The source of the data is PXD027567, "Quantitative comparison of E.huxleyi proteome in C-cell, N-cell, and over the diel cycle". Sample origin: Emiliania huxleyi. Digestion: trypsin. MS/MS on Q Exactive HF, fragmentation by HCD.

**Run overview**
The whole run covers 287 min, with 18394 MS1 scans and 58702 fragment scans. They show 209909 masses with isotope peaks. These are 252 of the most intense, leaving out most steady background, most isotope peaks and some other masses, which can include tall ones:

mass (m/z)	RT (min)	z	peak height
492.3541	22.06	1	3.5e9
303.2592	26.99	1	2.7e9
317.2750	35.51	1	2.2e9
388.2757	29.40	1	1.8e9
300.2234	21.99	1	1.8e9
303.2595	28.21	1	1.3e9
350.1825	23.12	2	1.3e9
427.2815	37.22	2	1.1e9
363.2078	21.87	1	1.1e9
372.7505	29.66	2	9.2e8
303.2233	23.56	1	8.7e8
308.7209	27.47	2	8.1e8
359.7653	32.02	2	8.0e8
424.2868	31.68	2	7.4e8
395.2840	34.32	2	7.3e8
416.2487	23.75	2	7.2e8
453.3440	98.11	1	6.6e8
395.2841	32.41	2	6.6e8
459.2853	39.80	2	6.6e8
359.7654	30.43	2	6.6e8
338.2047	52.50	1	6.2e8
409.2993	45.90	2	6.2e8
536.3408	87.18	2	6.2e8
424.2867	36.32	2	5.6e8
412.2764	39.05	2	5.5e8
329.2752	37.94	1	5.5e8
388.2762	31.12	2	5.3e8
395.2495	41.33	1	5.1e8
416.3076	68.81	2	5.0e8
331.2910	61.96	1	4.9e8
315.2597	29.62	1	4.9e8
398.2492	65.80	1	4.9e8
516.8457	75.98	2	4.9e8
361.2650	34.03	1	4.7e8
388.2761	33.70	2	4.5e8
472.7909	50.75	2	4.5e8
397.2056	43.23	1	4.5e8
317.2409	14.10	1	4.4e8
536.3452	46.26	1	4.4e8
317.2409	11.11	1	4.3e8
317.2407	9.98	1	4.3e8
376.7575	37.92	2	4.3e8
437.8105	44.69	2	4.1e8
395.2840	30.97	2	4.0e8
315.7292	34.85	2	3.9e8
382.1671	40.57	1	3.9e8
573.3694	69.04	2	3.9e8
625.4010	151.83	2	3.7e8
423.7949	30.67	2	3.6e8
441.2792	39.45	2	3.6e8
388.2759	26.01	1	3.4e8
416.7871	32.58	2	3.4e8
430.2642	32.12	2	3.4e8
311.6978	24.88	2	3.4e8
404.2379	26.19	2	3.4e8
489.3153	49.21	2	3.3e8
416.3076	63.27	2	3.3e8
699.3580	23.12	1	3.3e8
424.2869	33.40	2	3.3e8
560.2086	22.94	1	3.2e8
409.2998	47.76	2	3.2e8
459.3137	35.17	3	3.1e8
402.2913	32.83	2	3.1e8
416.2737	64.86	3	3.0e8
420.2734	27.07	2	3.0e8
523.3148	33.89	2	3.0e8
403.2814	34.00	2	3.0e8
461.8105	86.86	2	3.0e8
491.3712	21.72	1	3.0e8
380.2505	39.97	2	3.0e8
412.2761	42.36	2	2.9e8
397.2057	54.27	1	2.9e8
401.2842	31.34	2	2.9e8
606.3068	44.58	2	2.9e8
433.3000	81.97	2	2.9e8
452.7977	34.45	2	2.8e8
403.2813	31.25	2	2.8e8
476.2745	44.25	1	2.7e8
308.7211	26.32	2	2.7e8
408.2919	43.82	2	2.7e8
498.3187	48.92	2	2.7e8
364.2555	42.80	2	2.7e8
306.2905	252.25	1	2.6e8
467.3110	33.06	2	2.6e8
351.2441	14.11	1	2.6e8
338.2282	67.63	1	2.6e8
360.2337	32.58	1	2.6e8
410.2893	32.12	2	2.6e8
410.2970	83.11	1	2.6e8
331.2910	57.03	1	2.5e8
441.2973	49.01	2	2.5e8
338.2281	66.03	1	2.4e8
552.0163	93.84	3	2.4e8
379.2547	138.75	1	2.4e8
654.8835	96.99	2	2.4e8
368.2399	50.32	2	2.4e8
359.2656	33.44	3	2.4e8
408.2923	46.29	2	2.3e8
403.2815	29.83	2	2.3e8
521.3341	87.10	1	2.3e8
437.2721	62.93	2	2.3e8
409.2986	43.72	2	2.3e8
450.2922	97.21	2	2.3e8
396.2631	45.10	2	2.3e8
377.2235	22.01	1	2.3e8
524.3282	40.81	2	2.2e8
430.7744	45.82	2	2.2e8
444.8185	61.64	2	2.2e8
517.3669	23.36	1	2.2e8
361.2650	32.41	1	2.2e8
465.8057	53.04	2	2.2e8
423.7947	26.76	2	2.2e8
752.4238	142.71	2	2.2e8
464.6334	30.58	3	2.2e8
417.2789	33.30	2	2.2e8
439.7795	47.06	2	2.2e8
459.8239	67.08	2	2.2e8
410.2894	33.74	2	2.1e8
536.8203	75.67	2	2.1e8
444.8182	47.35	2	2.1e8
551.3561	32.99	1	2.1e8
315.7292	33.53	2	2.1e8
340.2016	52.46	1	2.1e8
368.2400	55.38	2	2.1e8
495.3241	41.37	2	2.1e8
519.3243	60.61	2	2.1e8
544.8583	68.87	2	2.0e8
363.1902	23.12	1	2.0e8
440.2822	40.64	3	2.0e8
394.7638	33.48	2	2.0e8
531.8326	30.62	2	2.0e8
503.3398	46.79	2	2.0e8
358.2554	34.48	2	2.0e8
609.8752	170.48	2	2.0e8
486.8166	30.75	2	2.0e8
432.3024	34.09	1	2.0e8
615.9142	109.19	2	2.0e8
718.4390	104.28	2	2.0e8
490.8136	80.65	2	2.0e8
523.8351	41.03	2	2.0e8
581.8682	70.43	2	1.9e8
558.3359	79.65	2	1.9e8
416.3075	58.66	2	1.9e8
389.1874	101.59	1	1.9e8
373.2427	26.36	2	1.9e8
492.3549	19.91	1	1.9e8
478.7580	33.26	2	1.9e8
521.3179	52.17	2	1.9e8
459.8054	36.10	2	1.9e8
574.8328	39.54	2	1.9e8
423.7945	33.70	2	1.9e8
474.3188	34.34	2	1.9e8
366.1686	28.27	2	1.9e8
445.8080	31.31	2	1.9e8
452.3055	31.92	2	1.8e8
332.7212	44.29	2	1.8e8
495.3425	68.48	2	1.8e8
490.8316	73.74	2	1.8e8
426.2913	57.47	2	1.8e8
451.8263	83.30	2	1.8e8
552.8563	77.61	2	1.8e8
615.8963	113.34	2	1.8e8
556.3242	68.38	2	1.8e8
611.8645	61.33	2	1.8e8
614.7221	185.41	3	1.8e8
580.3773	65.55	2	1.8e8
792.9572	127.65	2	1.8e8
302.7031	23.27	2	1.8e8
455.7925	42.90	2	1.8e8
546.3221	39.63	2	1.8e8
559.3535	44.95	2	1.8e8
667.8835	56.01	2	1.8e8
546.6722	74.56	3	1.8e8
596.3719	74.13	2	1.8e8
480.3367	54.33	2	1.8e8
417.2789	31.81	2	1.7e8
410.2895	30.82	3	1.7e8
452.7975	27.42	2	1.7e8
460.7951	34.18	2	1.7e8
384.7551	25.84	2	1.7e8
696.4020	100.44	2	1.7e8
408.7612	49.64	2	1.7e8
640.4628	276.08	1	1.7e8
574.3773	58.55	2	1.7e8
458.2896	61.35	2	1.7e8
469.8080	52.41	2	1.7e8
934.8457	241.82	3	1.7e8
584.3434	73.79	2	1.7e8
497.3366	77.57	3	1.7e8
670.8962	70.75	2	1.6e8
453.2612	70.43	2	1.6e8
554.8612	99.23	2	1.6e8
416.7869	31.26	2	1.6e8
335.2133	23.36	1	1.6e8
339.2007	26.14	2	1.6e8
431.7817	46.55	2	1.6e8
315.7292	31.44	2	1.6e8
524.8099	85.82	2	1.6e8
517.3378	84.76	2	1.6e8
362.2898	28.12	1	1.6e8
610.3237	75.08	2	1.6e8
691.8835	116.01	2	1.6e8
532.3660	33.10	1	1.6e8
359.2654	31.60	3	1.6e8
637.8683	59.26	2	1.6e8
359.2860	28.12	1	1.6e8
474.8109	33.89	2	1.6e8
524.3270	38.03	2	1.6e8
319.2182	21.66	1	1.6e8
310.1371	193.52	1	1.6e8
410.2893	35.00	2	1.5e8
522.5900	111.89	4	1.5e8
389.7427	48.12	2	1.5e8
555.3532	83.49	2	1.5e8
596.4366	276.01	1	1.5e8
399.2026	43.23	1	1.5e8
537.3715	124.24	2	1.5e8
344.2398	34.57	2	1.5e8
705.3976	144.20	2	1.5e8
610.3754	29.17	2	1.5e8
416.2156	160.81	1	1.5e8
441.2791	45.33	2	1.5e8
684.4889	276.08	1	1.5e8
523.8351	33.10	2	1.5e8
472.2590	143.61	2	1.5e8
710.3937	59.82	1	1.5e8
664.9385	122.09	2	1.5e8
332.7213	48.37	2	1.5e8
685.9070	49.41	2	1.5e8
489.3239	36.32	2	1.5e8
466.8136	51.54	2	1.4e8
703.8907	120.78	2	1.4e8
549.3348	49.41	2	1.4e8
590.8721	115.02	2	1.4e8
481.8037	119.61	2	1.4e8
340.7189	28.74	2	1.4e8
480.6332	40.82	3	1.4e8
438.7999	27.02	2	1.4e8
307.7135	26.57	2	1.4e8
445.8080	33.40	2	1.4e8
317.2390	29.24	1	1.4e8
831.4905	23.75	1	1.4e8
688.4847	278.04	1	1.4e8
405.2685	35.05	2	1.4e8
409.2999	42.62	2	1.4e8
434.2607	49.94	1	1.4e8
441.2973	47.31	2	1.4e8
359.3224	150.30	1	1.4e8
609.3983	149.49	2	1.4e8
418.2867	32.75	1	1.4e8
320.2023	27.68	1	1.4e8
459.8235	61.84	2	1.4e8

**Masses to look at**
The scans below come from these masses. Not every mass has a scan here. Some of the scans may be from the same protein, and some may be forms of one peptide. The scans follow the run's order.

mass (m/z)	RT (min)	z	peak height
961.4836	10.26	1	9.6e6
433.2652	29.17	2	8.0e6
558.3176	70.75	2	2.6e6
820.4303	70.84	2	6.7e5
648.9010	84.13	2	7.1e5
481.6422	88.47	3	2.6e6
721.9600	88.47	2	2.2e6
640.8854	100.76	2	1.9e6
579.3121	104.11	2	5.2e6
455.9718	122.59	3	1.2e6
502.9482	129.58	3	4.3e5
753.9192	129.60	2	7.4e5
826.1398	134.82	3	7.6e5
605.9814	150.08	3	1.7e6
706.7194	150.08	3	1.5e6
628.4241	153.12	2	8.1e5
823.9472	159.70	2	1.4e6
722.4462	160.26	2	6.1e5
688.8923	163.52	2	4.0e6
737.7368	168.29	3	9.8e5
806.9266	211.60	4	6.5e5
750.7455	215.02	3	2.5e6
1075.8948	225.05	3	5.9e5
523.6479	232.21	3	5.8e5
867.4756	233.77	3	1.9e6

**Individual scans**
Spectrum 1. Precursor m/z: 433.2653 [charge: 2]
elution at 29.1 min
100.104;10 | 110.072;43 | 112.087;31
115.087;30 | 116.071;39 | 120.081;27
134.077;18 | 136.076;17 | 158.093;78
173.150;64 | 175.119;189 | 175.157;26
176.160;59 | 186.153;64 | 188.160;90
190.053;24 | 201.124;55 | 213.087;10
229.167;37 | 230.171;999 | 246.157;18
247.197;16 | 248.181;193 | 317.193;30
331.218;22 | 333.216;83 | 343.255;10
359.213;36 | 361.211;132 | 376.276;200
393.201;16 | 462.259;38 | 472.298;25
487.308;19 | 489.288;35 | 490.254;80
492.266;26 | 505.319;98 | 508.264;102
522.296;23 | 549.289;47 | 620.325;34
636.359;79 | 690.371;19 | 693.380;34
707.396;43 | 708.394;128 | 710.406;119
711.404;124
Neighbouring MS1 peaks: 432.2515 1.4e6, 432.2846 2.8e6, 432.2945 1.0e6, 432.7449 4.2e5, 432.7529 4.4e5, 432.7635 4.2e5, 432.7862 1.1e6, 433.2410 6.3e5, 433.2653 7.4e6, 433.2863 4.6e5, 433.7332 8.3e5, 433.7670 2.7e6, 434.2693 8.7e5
Ranking: no peptide assigned

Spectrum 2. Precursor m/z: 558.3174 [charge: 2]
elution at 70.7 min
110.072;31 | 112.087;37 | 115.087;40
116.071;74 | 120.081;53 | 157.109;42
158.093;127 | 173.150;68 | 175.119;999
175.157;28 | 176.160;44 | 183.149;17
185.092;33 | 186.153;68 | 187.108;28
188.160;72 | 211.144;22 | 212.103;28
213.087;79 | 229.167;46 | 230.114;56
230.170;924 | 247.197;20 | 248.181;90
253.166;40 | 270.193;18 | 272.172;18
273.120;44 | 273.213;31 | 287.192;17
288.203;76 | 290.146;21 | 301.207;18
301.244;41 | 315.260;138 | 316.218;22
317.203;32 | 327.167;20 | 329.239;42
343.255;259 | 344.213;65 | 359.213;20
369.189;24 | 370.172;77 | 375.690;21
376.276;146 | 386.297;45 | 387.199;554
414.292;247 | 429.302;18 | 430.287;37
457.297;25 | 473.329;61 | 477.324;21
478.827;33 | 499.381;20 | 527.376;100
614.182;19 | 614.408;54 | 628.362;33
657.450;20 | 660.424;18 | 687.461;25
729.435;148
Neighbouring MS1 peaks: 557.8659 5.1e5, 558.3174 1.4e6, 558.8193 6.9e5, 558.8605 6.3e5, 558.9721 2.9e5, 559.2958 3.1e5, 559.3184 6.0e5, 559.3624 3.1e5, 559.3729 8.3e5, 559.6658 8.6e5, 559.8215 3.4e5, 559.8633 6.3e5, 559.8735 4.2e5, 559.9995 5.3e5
Ranking:
- (tmt)-LALSDPDR | 0.95
Protein: Tentative urea transporter (DUR1, R1E2T4)
Ion assignments: 112.087 [imm. R-NH3], 157.109 [y1-H2O], 158.093 [y1-NH3], 175.119 [y1], 185.092 [int DP-CO], 213.087 [int DP], 230.170 [whole tag], 273.120 [y2-NH3], 290.146 [y2], 315.260 [a1], 343.255 [b1], 369.189 [y3-H2O], 370.172 [y3-NH3], 386.297 [a2], 387.199 [y3], 414.292 [b2], 499.381 [a3], 527.376 [b3], 614.408 [b4], 729.435 [b5]

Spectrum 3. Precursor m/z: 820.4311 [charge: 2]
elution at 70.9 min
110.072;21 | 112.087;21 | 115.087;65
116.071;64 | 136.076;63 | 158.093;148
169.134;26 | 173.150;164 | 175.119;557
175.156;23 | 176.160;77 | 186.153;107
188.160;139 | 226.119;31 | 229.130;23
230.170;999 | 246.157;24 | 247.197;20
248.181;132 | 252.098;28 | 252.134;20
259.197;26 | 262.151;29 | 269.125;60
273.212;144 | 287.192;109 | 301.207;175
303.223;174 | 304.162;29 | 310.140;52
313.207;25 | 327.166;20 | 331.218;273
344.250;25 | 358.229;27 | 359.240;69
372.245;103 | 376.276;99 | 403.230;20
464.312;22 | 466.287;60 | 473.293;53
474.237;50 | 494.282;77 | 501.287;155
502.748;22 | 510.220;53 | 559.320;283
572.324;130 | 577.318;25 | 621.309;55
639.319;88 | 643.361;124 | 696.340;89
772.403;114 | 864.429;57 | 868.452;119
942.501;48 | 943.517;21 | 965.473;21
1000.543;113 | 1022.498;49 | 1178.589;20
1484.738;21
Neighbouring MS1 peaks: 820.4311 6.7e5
Ranking:
- (tmt)-AAEAAEPPDAELAR | 0.98
Protein: Uncharacterized protein (EMIHUDRAFT_465788, R1BC78)
Ion assignments: 112.087 [imm. R-NH3], 158.093 [y1-NH3], 175.119 [y1], 229.130 [y2-NH3], 230.170 [whole tag], 246.157 [y2], 273.212 [a1], 301.207 [b1], 310.140 [int PPD], 344.250 [a2], 359.240 [y3], 372.245 [b2], 473.293 [a3], 501.287 [b3], 510.220 [int PPDAE], 559.320 [y5], 572.324 [b4], 643.361 [b5], 772.403 [b6], 868.452 [y8]

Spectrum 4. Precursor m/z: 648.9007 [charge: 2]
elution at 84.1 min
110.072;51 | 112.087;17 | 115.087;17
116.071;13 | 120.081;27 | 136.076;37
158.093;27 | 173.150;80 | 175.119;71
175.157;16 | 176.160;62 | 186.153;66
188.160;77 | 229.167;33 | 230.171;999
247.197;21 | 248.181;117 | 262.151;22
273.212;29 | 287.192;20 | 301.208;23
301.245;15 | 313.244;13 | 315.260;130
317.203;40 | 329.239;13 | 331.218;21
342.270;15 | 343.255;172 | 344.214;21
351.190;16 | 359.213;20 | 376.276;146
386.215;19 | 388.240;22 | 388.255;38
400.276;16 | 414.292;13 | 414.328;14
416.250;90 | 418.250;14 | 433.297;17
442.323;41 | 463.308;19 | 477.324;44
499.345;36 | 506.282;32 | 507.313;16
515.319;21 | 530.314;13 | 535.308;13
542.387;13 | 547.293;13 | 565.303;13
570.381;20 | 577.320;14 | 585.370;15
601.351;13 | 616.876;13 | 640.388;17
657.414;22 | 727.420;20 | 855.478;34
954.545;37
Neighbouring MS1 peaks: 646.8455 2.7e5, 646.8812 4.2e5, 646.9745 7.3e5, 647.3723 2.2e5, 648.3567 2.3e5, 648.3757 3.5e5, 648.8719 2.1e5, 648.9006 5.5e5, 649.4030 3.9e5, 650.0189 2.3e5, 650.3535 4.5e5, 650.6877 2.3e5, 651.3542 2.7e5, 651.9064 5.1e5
Ranking:
- (tmt)-IVGASYTK(tmt) | 0.99
Protein: Uncharacterized protein (EHUX00137_LOCUS31033, A0A7S3T2J0)
Ion assignments: 136.076 [imm. Y], 230.171 [whole tag], 315.260 [a1], 343.255 [b1], 376.276 [y1], 414.328 [a2], 442.323 [b2], 477.324 [y2], 499.345 [b3], 542.387 [a4], 570.381 [b4], 640.388 [y3], 657.414 [b5], 727.420 [y4], 855.478 [y6], 954.545 [y7]

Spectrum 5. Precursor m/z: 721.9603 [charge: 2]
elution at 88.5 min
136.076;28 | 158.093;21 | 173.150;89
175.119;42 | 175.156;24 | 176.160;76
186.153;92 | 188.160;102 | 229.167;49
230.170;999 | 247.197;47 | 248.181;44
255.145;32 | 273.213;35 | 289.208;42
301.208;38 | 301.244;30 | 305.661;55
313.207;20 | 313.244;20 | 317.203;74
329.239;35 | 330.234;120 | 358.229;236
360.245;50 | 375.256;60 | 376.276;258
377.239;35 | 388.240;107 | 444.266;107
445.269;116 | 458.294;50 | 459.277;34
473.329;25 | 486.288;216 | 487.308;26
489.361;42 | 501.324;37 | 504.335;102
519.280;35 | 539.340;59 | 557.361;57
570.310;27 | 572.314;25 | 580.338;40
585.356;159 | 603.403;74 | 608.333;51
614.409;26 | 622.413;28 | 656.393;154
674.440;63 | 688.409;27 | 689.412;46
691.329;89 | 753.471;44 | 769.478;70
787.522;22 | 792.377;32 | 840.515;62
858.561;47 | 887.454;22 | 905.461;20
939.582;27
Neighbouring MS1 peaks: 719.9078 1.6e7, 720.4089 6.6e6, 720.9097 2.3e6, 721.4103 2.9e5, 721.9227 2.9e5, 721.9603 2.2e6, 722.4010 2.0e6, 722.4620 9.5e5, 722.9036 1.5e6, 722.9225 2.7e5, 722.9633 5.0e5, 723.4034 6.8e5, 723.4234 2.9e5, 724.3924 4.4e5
Ranking:
- (tmt)-QQVALAVQK(tmt) | 0.99
Protein: Uncharacterized protein (EHUX00137_LOCUS46142, A0A6U8L9B7)
Ion assignments: 230.170 [whole tag], 330.234 [a1], 358.229 [b1], 376.276 [y1], 458.294 [a2], 486.288 [b2], 487.308 [y2-NH3], 504.335 [y2], 557.361 [a3], 585.356 [b3], 603.403 [y3], 656.393 [b4], 674.440 [y4], 769.478 [b5], 787.522 [y5], 840.515 [b6], 858.561 [y6], 939.582 [b7]
Looks chimeric with: (tmt)-SAMGDTIYK(tmt) (2+, m/z 722.40): 388.240 [b2], 519.280 [b3], 539.340 [y2], 691.329 [b5], 753.471 [y4], 792.377 [b6], 905.461 [b7]

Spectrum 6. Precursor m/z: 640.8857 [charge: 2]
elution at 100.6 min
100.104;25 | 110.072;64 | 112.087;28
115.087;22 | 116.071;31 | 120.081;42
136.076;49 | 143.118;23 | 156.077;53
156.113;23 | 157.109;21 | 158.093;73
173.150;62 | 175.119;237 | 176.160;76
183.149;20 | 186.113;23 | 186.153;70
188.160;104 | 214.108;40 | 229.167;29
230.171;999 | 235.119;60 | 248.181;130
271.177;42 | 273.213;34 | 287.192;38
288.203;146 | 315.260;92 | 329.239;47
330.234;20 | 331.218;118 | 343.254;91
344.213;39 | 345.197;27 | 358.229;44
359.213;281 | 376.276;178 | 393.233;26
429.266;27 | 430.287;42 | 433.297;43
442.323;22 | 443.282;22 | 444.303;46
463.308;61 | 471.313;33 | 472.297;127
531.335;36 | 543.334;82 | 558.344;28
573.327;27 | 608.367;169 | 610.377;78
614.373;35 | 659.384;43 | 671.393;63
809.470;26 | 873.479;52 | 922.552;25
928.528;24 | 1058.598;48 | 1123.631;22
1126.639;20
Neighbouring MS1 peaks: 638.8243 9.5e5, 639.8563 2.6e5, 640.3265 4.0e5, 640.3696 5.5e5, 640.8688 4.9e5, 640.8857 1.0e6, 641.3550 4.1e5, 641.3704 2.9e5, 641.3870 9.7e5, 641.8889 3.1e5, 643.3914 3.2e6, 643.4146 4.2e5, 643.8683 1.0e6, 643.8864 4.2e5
Ranking:
- (tmt)-ELAQFSK(tmt) | 0.99
Protein: ornithine carbamoyltransferase (EHUX00137_LOCUS34048, A0A6V2ULA9)
Ion assignments: 120.081 [imm. F], 230.171 [whole tag], 331.218 [a1], 359.213 [b1], 376.276 [y1], 444.303 [a2], 463.308 [y2], 472.297 [b2], 543.334 [b3], 610.377 [y3], 671.393 [b4], 809.470 [y5], 922.552 [y6]

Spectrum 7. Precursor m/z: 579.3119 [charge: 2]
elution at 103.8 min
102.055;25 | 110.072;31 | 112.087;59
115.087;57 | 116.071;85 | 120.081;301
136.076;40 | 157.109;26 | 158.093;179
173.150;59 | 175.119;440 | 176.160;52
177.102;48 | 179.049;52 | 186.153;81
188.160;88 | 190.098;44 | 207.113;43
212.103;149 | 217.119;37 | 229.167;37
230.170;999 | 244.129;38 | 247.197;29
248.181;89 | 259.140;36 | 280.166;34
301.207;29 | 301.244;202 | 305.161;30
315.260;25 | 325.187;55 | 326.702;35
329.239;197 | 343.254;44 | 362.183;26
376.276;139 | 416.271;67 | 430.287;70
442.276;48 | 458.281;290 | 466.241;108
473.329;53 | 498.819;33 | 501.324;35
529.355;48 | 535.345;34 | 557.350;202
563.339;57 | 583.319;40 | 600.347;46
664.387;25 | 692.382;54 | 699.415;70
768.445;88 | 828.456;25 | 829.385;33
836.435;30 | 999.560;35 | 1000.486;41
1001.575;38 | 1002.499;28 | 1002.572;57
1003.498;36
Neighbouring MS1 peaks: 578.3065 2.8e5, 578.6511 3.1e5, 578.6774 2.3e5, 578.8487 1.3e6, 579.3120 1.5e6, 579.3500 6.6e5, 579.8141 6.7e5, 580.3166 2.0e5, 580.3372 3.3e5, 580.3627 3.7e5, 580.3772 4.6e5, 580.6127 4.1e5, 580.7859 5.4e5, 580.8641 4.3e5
Ranking:
- (tmt)-VSFESGFR | 0.99
Protein: ornithine carbamoyltransferase (EHUX00137_LOCUS34048, A0A6V2ULA9)
Ion assignments: 102.055 [imm. E], 112.087 [imm. R-NH3], 120.081 [imm. F], 157.109 [y1-H2O], 158.093 [y1-NH3], 175.119 [y1], 230.170 [whole tag], 301.244 [a1], 305.161 [y2-NH3], 329.239 [b1], 362.183 [y3-NH3], 416.271 [b2], 466.241 [y4], 535.345 [a3], 563.339 [b3], 664.387 [a4], 692.382 [b4], 829.385 [y7], 836.435 [b6]

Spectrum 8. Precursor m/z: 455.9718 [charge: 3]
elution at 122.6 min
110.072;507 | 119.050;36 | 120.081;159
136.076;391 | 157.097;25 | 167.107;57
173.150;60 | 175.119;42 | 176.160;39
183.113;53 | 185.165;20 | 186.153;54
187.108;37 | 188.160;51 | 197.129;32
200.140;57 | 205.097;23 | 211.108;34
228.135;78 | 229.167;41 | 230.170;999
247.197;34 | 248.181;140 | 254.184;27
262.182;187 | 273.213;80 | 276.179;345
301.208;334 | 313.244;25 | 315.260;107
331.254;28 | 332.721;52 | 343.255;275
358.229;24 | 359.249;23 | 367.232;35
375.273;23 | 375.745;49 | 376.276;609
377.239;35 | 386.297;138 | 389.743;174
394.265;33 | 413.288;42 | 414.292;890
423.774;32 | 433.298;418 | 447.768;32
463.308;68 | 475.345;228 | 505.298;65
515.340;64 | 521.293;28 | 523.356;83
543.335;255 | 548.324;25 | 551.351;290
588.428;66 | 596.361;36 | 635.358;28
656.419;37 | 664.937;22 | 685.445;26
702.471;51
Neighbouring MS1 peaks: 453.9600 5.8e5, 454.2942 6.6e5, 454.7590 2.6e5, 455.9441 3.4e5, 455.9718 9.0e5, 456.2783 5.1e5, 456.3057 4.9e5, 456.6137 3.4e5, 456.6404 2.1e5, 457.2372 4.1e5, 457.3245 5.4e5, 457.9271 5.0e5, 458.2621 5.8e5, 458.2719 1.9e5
Ranking:
- (tmt)-ALHLNLVK(tmt) | 0.99
Protein: Tentative urea transporter (DUR1, R1E2T4)
Ion assignments: 110.072 [imm. H], 200.140 [int LN-CO], 228.135 [int LN], 230.170 [whole tag], 273.213 [a1], 276.179 [b3²⁺], 301.208 [b1], 332.721 [b4²⁺], 359.249 [y1-NH3], 376.276 [y1], 386.297 [a2], 389.743 [b5²⁺], 414.292 [b2], 475.345 [y2], 523.356 [a3], 551.351 [b3], 588.428 [y3], 685.445 [y4-NH3], 702.471 [y4]

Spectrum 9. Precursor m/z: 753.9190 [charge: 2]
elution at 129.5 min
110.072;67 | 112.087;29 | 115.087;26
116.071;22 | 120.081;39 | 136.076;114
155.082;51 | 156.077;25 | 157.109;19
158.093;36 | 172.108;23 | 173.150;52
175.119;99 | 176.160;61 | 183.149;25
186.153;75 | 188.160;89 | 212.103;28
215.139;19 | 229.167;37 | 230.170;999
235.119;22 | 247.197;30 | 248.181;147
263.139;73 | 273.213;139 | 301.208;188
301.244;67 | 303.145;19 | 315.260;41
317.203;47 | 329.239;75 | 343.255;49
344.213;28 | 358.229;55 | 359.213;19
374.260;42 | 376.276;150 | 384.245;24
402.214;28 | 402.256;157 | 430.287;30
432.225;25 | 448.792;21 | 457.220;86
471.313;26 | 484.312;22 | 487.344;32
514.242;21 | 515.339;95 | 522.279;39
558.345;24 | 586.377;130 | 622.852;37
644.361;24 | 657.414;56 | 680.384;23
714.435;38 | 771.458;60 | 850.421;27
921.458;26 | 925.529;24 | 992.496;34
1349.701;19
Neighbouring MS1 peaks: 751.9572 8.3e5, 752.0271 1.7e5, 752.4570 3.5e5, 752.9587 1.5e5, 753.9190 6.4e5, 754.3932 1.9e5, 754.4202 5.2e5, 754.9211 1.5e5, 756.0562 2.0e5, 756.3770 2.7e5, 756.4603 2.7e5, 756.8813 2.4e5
Ranking:
- (tmt)-ATLAAGGPGYRPF | 0.99
Protein: ornithine carbamoyltransferase (EHUX00137_LOCUS34048, A0A6V2ULA9)
Ion assignments: 112.087 [imm. R-NH3], 120.081 [imm. F], 136.076 [imm. Y], 212.103 [int GGP], 230.170 [whole tag], 263.139 [y2], 273.213 [a1], 301.208 [b1], 374.260 [a2], 384.245 [b2-H2O], 402.214 [y3-NH3], 402.256 [b2], 487.344 [a3], 515.339 [b3], 586.377 [b4], 622.852 [b11²⁺], 657.414 [b5], 714.435 [b6], 771.458 [b7], 850.421 [y8], 921.458 [y9], 925.529 [b9], 992.496 [y10]

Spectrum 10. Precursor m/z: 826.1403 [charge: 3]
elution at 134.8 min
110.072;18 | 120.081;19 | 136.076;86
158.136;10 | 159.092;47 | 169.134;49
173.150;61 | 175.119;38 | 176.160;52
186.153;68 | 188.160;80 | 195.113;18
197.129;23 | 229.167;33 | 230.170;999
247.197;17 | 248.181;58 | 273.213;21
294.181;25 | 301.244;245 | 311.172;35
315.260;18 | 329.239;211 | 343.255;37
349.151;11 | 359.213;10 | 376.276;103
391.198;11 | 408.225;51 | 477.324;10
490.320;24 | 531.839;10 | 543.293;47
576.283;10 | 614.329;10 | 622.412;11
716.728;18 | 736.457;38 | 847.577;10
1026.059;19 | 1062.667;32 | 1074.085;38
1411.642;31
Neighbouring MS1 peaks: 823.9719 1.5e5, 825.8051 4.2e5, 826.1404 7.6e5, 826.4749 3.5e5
Ranking:
- (tmt)-VPPVNYAWEQSQNK(tmt)K(tmt) selected as M+1 | 0.85
Protein: Uncharacterized protein (EHUX00137_LOCUS46142, A0A6U8L9B7)
Ion assignments: 136.076 [imm. Y], 159.092 [imm. W], 230.170 [whole tag], 294.181 [int PPV], 301.244 [a1], 311.172 [int PVN], 329.239 [b1], 349.151 [int NYA], 376.276 [y1], 408.225 [int PPVN], 531.839 [y5²⁺], 622.412 [b4], 736.457 [b5], 847.577 [y3], 1062.667 [y5], 1074.085 [y14²⁺]

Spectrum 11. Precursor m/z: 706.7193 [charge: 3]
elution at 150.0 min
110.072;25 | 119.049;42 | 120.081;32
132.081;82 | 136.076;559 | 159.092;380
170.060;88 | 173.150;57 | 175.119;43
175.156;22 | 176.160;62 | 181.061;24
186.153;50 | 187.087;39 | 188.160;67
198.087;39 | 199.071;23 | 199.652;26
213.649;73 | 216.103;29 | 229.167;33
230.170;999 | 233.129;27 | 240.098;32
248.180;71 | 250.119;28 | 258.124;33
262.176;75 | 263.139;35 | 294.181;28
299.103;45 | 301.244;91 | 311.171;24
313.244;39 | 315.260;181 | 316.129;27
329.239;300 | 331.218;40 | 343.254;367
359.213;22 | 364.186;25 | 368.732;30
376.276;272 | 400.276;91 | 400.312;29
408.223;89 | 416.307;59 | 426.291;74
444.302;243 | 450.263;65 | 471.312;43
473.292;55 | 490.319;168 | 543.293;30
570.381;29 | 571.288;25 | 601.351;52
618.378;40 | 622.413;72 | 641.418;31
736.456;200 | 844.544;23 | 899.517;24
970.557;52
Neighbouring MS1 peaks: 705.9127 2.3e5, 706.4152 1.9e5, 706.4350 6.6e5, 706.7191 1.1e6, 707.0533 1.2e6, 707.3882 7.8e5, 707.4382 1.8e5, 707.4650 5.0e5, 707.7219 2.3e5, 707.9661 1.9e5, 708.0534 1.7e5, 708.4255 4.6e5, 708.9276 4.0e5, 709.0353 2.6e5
Ranking:
- (tmt)-VPPVNYAWEQSQNK(tmt) | 0.99
Protein: Uncharacterized protein (EHUX00137_LOCUS46142, A0A6U8L9B7)
Ion assignments: 136.076 [imm. Y], 159.092 [imm. W], 230.170 [whole tag], 294.181 [int PPV], 301.244 [a1], 311.171 [int PVN], 329.239 [b1], 376.276 [y1], 408.223 [int PPVN], 426.291 [b2], 473.292 [y2-NH3], 490.319 [y2], 571.288 [int PPVNY], 601.351 [y3-NH3], 618.378 [y3], 622.413 [b4], 736.456 [b5], 899.517 [b6], 970.557 [b7]

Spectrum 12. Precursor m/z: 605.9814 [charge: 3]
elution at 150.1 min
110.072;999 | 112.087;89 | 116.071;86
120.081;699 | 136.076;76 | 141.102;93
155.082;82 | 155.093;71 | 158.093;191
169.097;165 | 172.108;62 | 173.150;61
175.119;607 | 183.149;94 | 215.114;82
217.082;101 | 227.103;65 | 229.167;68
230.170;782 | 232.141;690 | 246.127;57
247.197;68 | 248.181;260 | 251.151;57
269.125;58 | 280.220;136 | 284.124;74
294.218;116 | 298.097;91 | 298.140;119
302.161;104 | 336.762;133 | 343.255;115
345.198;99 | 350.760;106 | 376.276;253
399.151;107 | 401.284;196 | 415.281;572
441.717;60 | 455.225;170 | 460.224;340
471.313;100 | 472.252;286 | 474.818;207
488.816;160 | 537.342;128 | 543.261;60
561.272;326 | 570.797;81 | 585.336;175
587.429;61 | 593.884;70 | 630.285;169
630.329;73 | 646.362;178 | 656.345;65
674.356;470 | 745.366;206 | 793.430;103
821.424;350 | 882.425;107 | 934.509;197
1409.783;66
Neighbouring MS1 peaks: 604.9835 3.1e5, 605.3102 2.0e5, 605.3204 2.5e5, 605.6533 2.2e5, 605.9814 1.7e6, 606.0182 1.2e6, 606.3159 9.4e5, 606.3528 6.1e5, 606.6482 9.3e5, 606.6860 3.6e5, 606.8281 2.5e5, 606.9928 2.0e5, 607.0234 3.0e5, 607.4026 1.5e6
Ranking:
- (tmt)-DDTLFLHC(cam)LPAER | 0.99
Protein: ornithine carbamoyltransferase (EHUX00137_LOCUS34048, A0A6V2ULA9)
Ion assignments: 110.072 [imm. H], 112.087 [imm. R-NH3], 120.081 [imm. F], 141.102 [int PA-CO], 158.093 [y1-NH3], 169.097 [int PA], 175.119 [y1], 217.082 [int DT], 230.170 [whole tag], 251.151 [int LH], 298.097 [int HC(cam)], 298.140 [int PAE], 345.198 [b1], 441.717 [y7²⁺], 455.225 [y4-NH3], 460.224 [b2], 472.252 [y4], 543.261 [b3-H2O], 561.272 [b3], 585.336 [y5], 646.362 [a4], 656.345 [b4-H2O], 674.356 [b4], 745.366 [y6], 793.430 [a5], 821.424 [b5], 882.425 [y7], 934.509 [b6]

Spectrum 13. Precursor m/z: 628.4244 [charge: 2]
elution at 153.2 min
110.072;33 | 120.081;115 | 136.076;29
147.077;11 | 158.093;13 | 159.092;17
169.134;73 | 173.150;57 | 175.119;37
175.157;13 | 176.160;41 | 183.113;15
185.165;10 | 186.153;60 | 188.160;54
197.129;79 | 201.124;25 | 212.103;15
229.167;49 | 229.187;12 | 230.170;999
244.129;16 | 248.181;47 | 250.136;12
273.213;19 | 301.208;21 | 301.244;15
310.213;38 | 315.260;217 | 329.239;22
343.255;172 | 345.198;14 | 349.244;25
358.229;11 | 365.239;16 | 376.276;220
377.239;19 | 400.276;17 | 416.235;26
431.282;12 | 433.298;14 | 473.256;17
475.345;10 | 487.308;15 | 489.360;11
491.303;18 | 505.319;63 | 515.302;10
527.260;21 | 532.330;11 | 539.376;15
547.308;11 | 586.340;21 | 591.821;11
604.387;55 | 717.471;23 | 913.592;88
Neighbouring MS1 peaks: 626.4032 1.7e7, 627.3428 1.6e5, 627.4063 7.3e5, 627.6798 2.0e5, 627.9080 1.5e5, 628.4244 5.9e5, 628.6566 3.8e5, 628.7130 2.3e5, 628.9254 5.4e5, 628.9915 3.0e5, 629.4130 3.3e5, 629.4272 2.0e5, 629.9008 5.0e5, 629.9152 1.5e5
Ranking:
- (tmt)-IPVIVEK(tmt) | 0.95
Protein: Autophagy-related protein (EHUX00137_LOCUS39955, A0A7S3WYU3)
Ion assignments: 230.170 [whole tag], 310.213 [int PVI], 315.260 [a1], 343.255 [b1], 376.276 [y1], 487.308 [y2-H2O], 505.319 [y2], 539.376 [b3], 604.387 [y3], 717.471 [y4], 913.592 [y6]

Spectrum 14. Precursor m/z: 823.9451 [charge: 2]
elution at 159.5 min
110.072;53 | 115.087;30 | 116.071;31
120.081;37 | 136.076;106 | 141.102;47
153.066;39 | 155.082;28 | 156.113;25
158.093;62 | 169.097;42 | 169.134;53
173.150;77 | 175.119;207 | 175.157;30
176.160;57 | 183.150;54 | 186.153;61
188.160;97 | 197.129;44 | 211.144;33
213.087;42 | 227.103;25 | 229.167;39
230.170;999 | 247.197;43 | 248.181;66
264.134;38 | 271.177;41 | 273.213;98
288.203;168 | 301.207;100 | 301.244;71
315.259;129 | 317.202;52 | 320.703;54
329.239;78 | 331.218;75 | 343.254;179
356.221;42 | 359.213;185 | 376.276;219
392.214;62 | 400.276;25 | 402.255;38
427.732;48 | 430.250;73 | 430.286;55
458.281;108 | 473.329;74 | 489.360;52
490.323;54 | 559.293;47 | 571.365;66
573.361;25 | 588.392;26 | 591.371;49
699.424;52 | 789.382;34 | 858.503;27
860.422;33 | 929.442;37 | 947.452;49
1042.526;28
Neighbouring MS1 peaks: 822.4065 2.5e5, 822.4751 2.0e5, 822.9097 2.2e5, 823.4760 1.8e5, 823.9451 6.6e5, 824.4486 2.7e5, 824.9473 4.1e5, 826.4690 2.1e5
Ranking:
- (tmt)-AEETEASLLGEIR | 0.99
Protein: Uncharacterized protein (EHUX00137_LOCUS46142, A0A6U8L9B7)
Ion assignments: 158.093 [y1-NH3], 175.119 [y1], 230.170 [whole tag], 271.177 [y2-NH3], 273.213 [a1], 288.203 [y2], 301.207 [b1], 402.255 [a2], 430.250 [b2], 559.293 [b3], 789.382 [b5], 858.503 [y8], 860.422 [b6], 929.442 [b7-H2O], 947.452 [b7], 1042.526 [b8-H2O]

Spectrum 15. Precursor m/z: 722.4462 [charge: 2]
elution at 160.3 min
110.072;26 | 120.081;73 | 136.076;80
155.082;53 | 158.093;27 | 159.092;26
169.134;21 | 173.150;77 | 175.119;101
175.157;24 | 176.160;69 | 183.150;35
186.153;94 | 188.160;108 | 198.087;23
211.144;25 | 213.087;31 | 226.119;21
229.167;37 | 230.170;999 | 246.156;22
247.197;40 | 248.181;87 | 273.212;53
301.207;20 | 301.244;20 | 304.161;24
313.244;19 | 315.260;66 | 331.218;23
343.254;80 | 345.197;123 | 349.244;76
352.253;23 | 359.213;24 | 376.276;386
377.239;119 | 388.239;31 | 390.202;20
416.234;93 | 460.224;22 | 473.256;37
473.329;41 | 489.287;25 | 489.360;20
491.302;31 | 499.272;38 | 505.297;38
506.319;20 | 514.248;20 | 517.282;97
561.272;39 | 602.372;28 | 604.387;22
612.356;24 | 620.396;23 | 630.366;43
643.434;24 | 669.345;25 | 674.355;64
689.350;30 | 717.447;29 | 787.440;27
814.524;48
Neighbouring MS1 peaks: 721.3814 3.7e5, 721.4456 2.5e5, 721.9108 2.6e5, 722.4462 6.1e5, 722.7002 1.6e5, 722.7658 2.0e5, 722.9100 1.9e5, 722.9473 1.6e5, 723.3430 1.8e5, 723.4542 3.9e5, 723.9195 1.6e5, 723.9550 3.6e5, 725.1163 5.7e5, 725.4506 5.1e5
Ranking:
- (tmt)-DATLPLIDK(tmt) | 0.90
Protein: Autophagy-related protein (EHUX00137_LOCUS39955, A0A7S3WYU3)
Ion assignments: 230.170 [whole tag], 345.197 [b1], 376.276 [y1], 388.239 [a2], 416.234 [b2], 489.287 [a3], 491.302 [y2], 499.272 [b3-H2O], 506.319 [y7-NH3²⁺], 517.282 [b3], 602.372 [a4], 604.387 [y3], 612.356 [b4-H2O], 630.366 [b4], 814.524 [y5]

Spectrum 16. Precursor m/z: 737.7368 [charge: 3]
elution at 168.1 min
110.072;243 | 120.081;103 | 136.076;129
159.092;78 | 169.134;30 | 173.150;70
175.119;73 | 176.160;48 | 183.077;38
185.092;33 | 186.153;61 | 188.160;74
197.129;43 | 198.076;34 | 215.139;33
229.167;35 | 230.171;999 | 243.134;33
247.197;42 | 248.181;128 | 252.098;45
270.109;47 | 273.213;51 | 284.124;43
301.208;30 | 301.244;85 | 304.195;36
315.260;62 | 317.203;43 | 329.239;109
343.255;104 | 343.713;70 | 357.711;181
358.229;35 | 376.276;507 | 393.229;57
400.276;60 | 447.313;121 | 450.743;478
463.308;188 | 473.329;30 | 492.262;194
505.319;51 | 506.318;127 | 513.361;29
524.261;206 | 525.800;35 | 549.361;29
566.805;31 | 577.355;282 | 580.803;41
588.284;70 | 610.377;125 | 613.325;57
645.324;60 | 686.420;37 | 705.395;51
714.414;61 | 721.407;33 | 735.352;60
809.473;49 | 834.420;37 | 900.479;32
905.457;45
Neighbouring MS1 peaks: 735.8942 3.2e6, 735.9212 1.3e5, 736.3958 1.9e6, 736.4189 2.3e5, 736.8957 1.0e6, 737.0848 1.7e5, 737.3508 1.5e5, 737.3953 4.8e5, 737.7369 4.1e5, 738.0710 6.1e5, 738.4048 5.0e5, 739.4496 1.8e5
Compared with scan 6, this peptide measures about 930.43 Da heavier. Recurring here: that scan's y1, y2, y3 and y5.
Ranking:
- (tmt)-LYAHADM(ox)LELAQFSK(tmt) | 0.99
Protein: ornithine carbamoyltransferase (EHUX00137_LOCUS34048, A0A6V2ULA9)
Ion assignments: 110.072 [imm. H], 120.081 [imm. F], 136.076 [imm. Y], 215.139 [int LE-CO], 230.171 [whole tag], 243.134 [int LE], 315.260 [a1], 343.255 [b1], 357.711 [b4²⁺], 376.276 [y1], 393.229 [b5²⁺], 450.743 [b6²⁺], 463.308 [y2], 506.318 [b2], 524.261 [b7²⁺], 549.361 [a3], 577.355 [b3], 580.803 [b8²⁺], 610.377 [y3], 645.324 [b9²⁺], 686.420 [a4], 714.414 [b4], 721.407 [y4-NH3], 809.473 [y5], 900.479 [b6]

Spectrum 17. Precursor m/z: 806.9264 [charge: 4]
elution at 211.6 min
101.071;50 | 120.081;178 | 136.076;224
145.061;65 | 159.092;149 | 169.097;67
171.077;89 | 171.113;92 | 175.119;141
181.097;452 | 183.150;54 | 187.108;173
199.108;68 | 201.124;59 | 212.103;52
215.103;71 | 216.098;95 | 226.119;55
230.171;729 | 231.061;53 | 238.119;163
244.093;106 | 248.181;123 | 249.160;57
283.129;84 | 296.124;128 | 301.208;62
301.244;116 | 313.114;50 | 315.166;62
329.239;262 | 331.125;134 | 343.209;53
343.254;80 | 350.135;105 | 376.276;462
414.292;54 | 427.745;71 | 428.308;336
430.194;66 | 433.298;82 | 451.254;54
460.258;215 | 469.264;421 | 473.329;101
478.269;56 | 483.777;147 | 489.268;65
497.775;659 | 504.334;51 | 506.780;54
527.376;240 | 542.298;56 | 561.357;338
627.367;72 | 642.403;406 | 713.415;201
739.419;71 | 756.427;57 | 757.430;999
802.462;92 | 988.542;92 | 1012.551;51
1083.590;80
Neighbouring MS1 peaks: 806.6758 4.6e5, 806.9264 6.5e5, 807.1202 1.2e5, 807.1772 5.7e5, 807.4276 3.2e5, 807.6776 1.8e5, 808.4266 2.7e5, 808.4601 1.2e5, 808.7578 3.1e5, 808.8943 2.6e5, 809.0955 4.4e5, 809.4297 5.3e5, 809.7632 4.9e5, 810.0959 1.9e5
Ranking:
- (tmt)-VVVDDPTGAVSGADVIYADVWASM(ox)GQK(tmt) | 0.85
Protein: ornithine carbamoyltransferase (EHUX00137_LOCUS34048, A0A6V2ULA9)
Ion assignments: 101.071 [imm. Q], 136.076 [imm. Y], 159.092 [imm. W], 216.098 [int SGA], 230.171 [whole tag], 244.093 [int GAD], 301.244 [a1], 315.166 [int GAVS], 329.239 [b1], 331.125 [int SGAD], 350.135 [int YAD], 376.276 [y1], 428.308 [b2], 504.334 [y2], 527.376 [b3], 561.357 [y3], 642.403 [b4], 739.419 [b5-H2O], 757.430 [b5], 802.462 [y6-CH4SO], 988.542 [y7-CH4SO], 1012.551 [b8], 1083.590 [b9]

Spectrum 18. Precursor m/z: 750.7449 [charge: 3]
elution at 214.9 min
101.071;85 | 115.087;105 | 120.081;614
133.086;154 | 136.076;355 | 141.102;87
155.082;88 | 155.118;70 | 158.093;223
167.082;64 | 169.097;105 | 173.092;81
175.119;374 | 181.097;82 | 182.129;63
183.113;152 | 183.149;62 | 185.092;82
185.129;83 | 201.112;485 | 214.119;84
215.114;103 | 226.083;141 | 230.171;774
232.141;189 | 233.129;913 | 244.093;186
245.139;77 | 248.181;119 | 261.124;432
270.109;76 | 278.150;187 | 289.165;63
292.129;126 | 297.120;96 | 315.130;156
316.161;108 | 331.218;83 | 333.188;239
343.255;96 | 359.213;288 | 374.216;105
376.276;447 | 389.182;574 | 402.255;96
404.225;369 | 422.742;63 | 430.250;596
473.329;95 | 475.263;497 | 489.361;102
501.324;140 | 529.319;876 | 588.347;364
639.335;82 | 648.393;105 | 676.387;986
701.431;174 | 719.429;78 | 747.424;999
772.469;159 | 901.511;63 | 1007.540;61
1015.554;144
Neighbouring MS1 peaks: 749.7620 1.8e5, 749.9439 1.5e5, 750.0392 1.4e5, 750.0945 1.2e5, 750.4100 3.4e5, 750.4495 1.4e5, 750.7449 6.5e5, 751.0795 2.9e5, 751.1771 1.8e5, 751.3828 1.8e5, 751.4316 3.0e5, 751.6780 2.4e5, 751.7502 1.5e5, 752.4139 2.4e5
Ranking:
- (tmt)-EAVFAPYQVNEALLAATGR selected as M+1 | 0.99
Protein: ornithine carbamoyltransferase (EHUX00137_LOCUS34048, A0A6V2ULA9)
Ion assignments: 101.071 [imm. Q], 120.081 [imm. F], 136.076 [imm. Y], 141.102 [int AP-CO], 155.082 [int AT-H2O], 158.093 [y1-NH3], 169.097 [int AP], 173.092 [int AT], 175.119 [y1], 185.129 [int AL], 214.119 [int VN], 215.114 [y2-NH3], 226.083 [int NE-H2O], 230.171 [whole tag], 232.141 [y2], 233.129 [int PY-CO], 244.093 [int NE], 261.124 [int PY], 292.129 [int YQ], 297.120 [int NEA-H2O], 315.130 [int NEA], 316.161 [y3-NH3], 331.218 [a1], 333.188 [y3], 359.213 [b1], 389.182 [int PYQ], 402.255 [a2], 404.225 [y4], 430.250 [b2], 475.263 [y5], 501.324 [a3], 529.319 [b3], 588.347 [y6], 648.393 [a4], 676.387 [b4], 701.431 [y7], 719.429 [a5], 747.424 [b5], 772.469 [y8], 901.511 [y9], 1007.540 [b7], 1015.554 [y10]

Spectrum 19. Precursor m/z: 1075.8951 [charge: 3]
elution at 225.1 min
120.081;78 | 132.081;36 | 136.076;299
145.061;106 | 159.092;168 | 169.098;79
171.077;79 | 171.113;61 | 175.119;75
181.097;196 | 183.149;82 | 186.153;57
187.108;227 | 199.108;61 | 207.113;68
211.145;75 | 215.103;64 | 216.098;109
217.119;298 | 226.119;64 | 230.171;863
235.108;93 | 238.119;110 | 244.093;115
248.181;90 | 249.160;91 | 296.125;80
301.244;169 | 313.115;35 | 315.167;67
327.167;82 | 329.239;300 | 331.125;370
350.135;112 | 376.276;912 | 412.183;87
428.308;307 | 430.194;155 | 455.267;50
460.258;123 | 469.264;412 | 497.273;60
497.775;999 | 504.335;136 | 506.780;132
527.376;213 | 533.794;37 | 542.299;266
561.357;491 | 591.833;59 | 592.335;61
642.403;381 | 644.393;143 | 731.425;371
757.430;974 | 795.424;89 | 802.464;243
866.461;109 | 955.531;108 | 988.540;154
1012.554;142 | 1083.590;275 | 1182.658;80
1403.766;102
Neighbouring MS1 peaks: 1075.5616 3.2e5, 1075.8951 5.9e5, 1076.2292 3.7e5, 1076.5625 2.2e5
Ranking:
- (tmt)-VVVDDPTGAVSGADVIYADVWASM(ox)GQK(tmt) selected as M+1 | 0.99
Protein: ornithine carbamoyltransferase (EHUX00137_LOCUS34048, A0A6V2ULA9)
Ion assignments: 136.076 [imm. Y], 145.061 [int SG], 159.092 [imm. W], 169.098 [int VS-H2O], 171.113 [int AV], 181.097 [int PT-H2O], 187.108 [int VS], 199.108 [int PT], 207.113 [int YA-CO], 215.103 [int VD], 216.098 [int SGA], 230.171 [whole tag], 235.108 [int YA], 244.093 [int GAD], 301.244 [a1], 315.167 [int GAVS], 327.167 [int PTGA], 329.239 [b1], 331.125 [int SGAD], 350.135 [int YAD], 376.276 [y1], 428.308 [b2], 504.335 [y2], 527.376 [b3], 561.357 [y3], 642.403 [b4], 644.393 [y4-CH4SO], 731.425 [y5-CH4SO], 757.430 [b5], 795.424 [y5], 802.464 [y6-CH4SO], 866.461 [y6], 955.531 [b7], 988.540 [y7-CH4SO], 1012.554 [b8], 1083.590 [b9], 1182.658 [b10]

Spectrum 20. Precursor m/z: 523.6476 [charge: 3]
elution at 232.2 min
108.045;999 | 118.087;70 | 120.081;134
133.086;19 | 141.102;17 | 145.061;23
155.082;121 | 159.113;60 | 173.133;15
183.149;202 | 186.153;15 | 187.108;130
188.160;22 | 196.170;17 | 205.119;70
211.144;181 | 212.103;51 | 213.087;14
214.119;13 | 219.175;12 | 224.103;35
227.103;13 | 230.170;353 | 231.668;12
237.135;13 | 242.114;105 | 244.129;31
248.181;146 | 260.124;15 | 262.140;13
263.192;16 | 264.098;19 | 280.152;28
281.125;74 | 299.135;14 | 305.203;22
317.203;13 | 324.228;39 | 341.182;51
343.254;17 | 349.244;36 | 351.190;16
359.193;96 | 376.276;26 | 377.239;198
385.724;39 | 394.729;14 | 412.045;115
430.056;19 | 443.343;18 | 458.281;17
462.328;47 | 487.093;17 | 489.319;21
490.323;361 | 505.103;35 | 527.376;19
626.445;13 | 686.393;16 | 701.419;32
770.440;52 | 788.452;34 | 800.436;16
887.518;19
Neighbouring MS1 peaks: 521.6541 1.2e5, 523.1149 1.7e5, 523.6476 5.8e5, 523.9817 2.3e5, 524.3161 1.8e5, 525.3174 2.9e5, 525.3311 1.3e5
Ranking: not identified

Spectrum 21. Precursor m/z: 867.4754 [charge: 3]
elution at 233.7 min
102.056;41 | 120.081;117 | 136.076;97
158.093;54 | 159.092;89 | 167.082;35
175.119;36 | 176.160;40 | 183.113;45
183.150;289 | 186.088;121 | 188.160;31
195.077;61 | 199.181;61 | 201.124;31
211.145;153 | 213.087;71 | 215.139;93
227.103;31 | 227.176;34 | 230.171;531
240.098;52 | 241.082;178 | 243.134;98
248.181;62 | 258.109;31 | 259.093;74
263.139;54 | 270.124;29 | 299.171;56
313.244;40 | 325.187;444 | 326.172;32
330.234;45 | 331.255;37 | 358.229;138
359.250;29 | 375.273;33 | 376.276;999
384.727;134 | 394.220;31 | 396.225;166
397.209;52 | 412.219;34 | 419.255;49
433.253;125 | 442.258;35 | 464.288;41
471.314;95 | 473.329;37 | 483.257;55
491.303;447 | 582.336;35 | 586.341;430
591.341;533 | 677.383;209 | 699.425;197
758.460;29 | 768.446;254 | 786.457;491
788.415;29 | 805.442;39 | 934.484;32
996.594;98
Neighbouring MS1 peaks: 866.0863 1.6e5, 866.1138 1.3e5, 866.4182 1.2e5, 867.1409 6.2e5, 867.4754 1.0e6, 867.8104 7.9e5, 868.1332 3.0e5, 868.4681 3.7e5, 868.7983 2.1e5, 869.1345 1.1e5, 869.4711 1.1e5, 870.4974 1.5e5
Ranking:
- (tmt)-QLDLSPINALLEEEQWDK(tmt) selected as M+1 | 0.99
Protein: Uncharacterized protein (EHUX00137_LOCUS46142, A0A6U8L9B7)
Ion assignments: 102.056 [imm. E], 158.093 [int NA-CO], 159.092 [imm. W], 183.113 [int LS-H2O], 183.150 [int PI-CO], 186.088 [int NA], 199.181 [int LL-CO], 201.124 [int LS], 211.145 [int PI], 215.139 [int LE-CO], 227.176 [int LL], 230.171 [whole tag], 240.098 [int EQ-H2O], 241.082 [int EE-H2O], 243.134 [int LE], 258.109 [int EQ], 259.093 [int EE], 299.171 [int INA], 325.187 [int PIN], 330.234 [a1], 358.229 [b1], 359.250 [y1-NH3], 376.276 [y1], 394.220 [y4-H2O²⁺], 396.225 [int PINA], 412.219 [int SPIN], 471.314 [b2], 491.303 [y2], 586.341 [b3], 677.383 [y3], 699.425 [b4], 758.460 [a5], 768.446 [b5-H2O], 786.457 [b5], 788.415 [y4-NH3], 805.442 [y4], 934.484 [y5], 996.594 [b7]

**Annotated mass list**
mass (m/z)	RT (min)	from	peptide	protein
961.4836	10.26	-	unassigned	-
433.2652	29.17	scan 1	unassigned	-
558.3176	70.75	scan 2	(tmt)-LALSDPDR	DUR1
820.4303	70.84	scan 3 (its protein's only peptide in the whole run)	(tmt)-AAEAAEPPDAELAR	Uncharacterized protein (R1BC78) (rests on one peptide)
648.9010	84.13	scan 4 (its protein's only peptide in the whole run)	(tmt)-IVGASYTK(tmt)	Uncharacterized protein (A0A7S3T2J0) (rests on one peptide)
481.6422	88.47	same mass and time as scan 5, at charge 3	(tmt)-QQVALAVQK(tmt)	Uncharacterized protein (A0A6U8L9B7)
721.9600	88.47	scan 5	(tmt)-QQVALAVQK(tmt)	Uncharacterized protein (A0A6U8L9B7)
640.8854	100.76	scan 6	(tmt)-ELAQFSK(tmt)	ornithine carbamoyltransferase (A0A6V2ULA9)
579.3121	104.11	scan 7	(tmt)-VSFESGFR	ornithine carbamoyltransferase (A0A6V2ULA9)
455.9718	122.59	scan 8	(tmt)-ALHLNLVK(tmt)	DUR1
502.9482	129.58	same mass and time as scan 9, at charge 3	(tmt)-ATLAAGGPGYRPF	ornithine carbamoyltransferase (A0A6V2ULA9)
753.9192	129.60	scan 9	(tmt)-ATLAAGGPGYRPF	ornithine carbamoyltransferase (A0A6V2ULA9)
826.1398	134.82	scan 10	(tmt)-VPPVNYAWEQSQNK(tmt)K(tmt) selected as M+1	Uncharacterized protein (A0A6U8L9B7)
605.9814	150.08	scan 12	(tmt)-DDTLFLHC(cam)LPAER	ornithine carbamoyltransferase (A0A6V2ULA9)
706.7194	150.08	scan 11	(tmt)-VPPVNYAWEQSQNK(tmt)	Uncharacterized protein (A0A6U8L9B7)
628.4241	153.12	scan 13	(tmt)-IPVIVEK(tmt)	Autophagy-related protein (A0A7S3WYU3)
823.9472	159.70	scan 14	(tmt)-AEETEASLLGEIR	Uncharacterized protein (A0A6U8L9B7)
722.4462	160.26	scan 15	(tmt)-DATLPLIDK(tmt)	Autophagy-related protein (A0A7S3WYU3)
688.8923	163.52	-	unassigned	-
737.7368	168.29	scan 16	(tmt)-LYAHADM(ox)LELAQFSK(tmt)	ornithine carbamoyltransferase (A0A6V2ULA9)
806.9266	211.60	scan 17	(tmt)-VVVDDPTGAVSGADVIYADVWASM(ox)GQK(tmt)	ornithine carbamoyltransferase (A0A6V2ULA9)
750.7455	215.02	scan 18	(tmt)-EAVFAPYQVNEALLAATGR selected as M+1	ornithine carbamoyltransferase (A0A6V2ULA9)
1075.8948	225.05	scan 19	(tmt)-VVVDDPTGAVSGADVIYADVWASM(ox)GQK(tmt) selected as M+1	ornithine carbamoyltransferase (A0A6V2ULA9)
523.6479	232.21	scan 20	unassigned	-
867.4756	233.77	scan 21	(tmt)-QLDLSPINALLEEEQWDK(tmt) selected as M+1	Uncharacterized protein (A0A6U8L9B7)

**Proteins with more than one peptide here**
- Scans 2 and 8: 2 peptides of Tentative urea transporter (DUR1, R1E2T4). These scans cover residues 64-71 and 112-119 of its 221 residues.
- Scans 5, 10, 11, 14 and 21: 5 peptides of Uncharacterized protein (EHUX00137_LOCUS46142, A0A6U8L9B7). These scans cover residues 46-58, 63-80, 87-101 and 156-164 of its 170 residues.
- Scans 6, 7, 9, 12, 16, 17, 18 and 19: 7 peptides of ornithine carbamoyltransferase (EHUX00137_LOCUS34048, A0A6V2ULA9). These scans cover residues 106-118, 136-143, 182-196, 285-311 and 318-349 of its 391 residues.
- Scans 13 and 15: 2 peptides of Autophagy-related protein (EHUX00137_LOCUS39955, A0A7S3WYU3). These scans cover residues 71-77 and 81-89 of its 255 residues.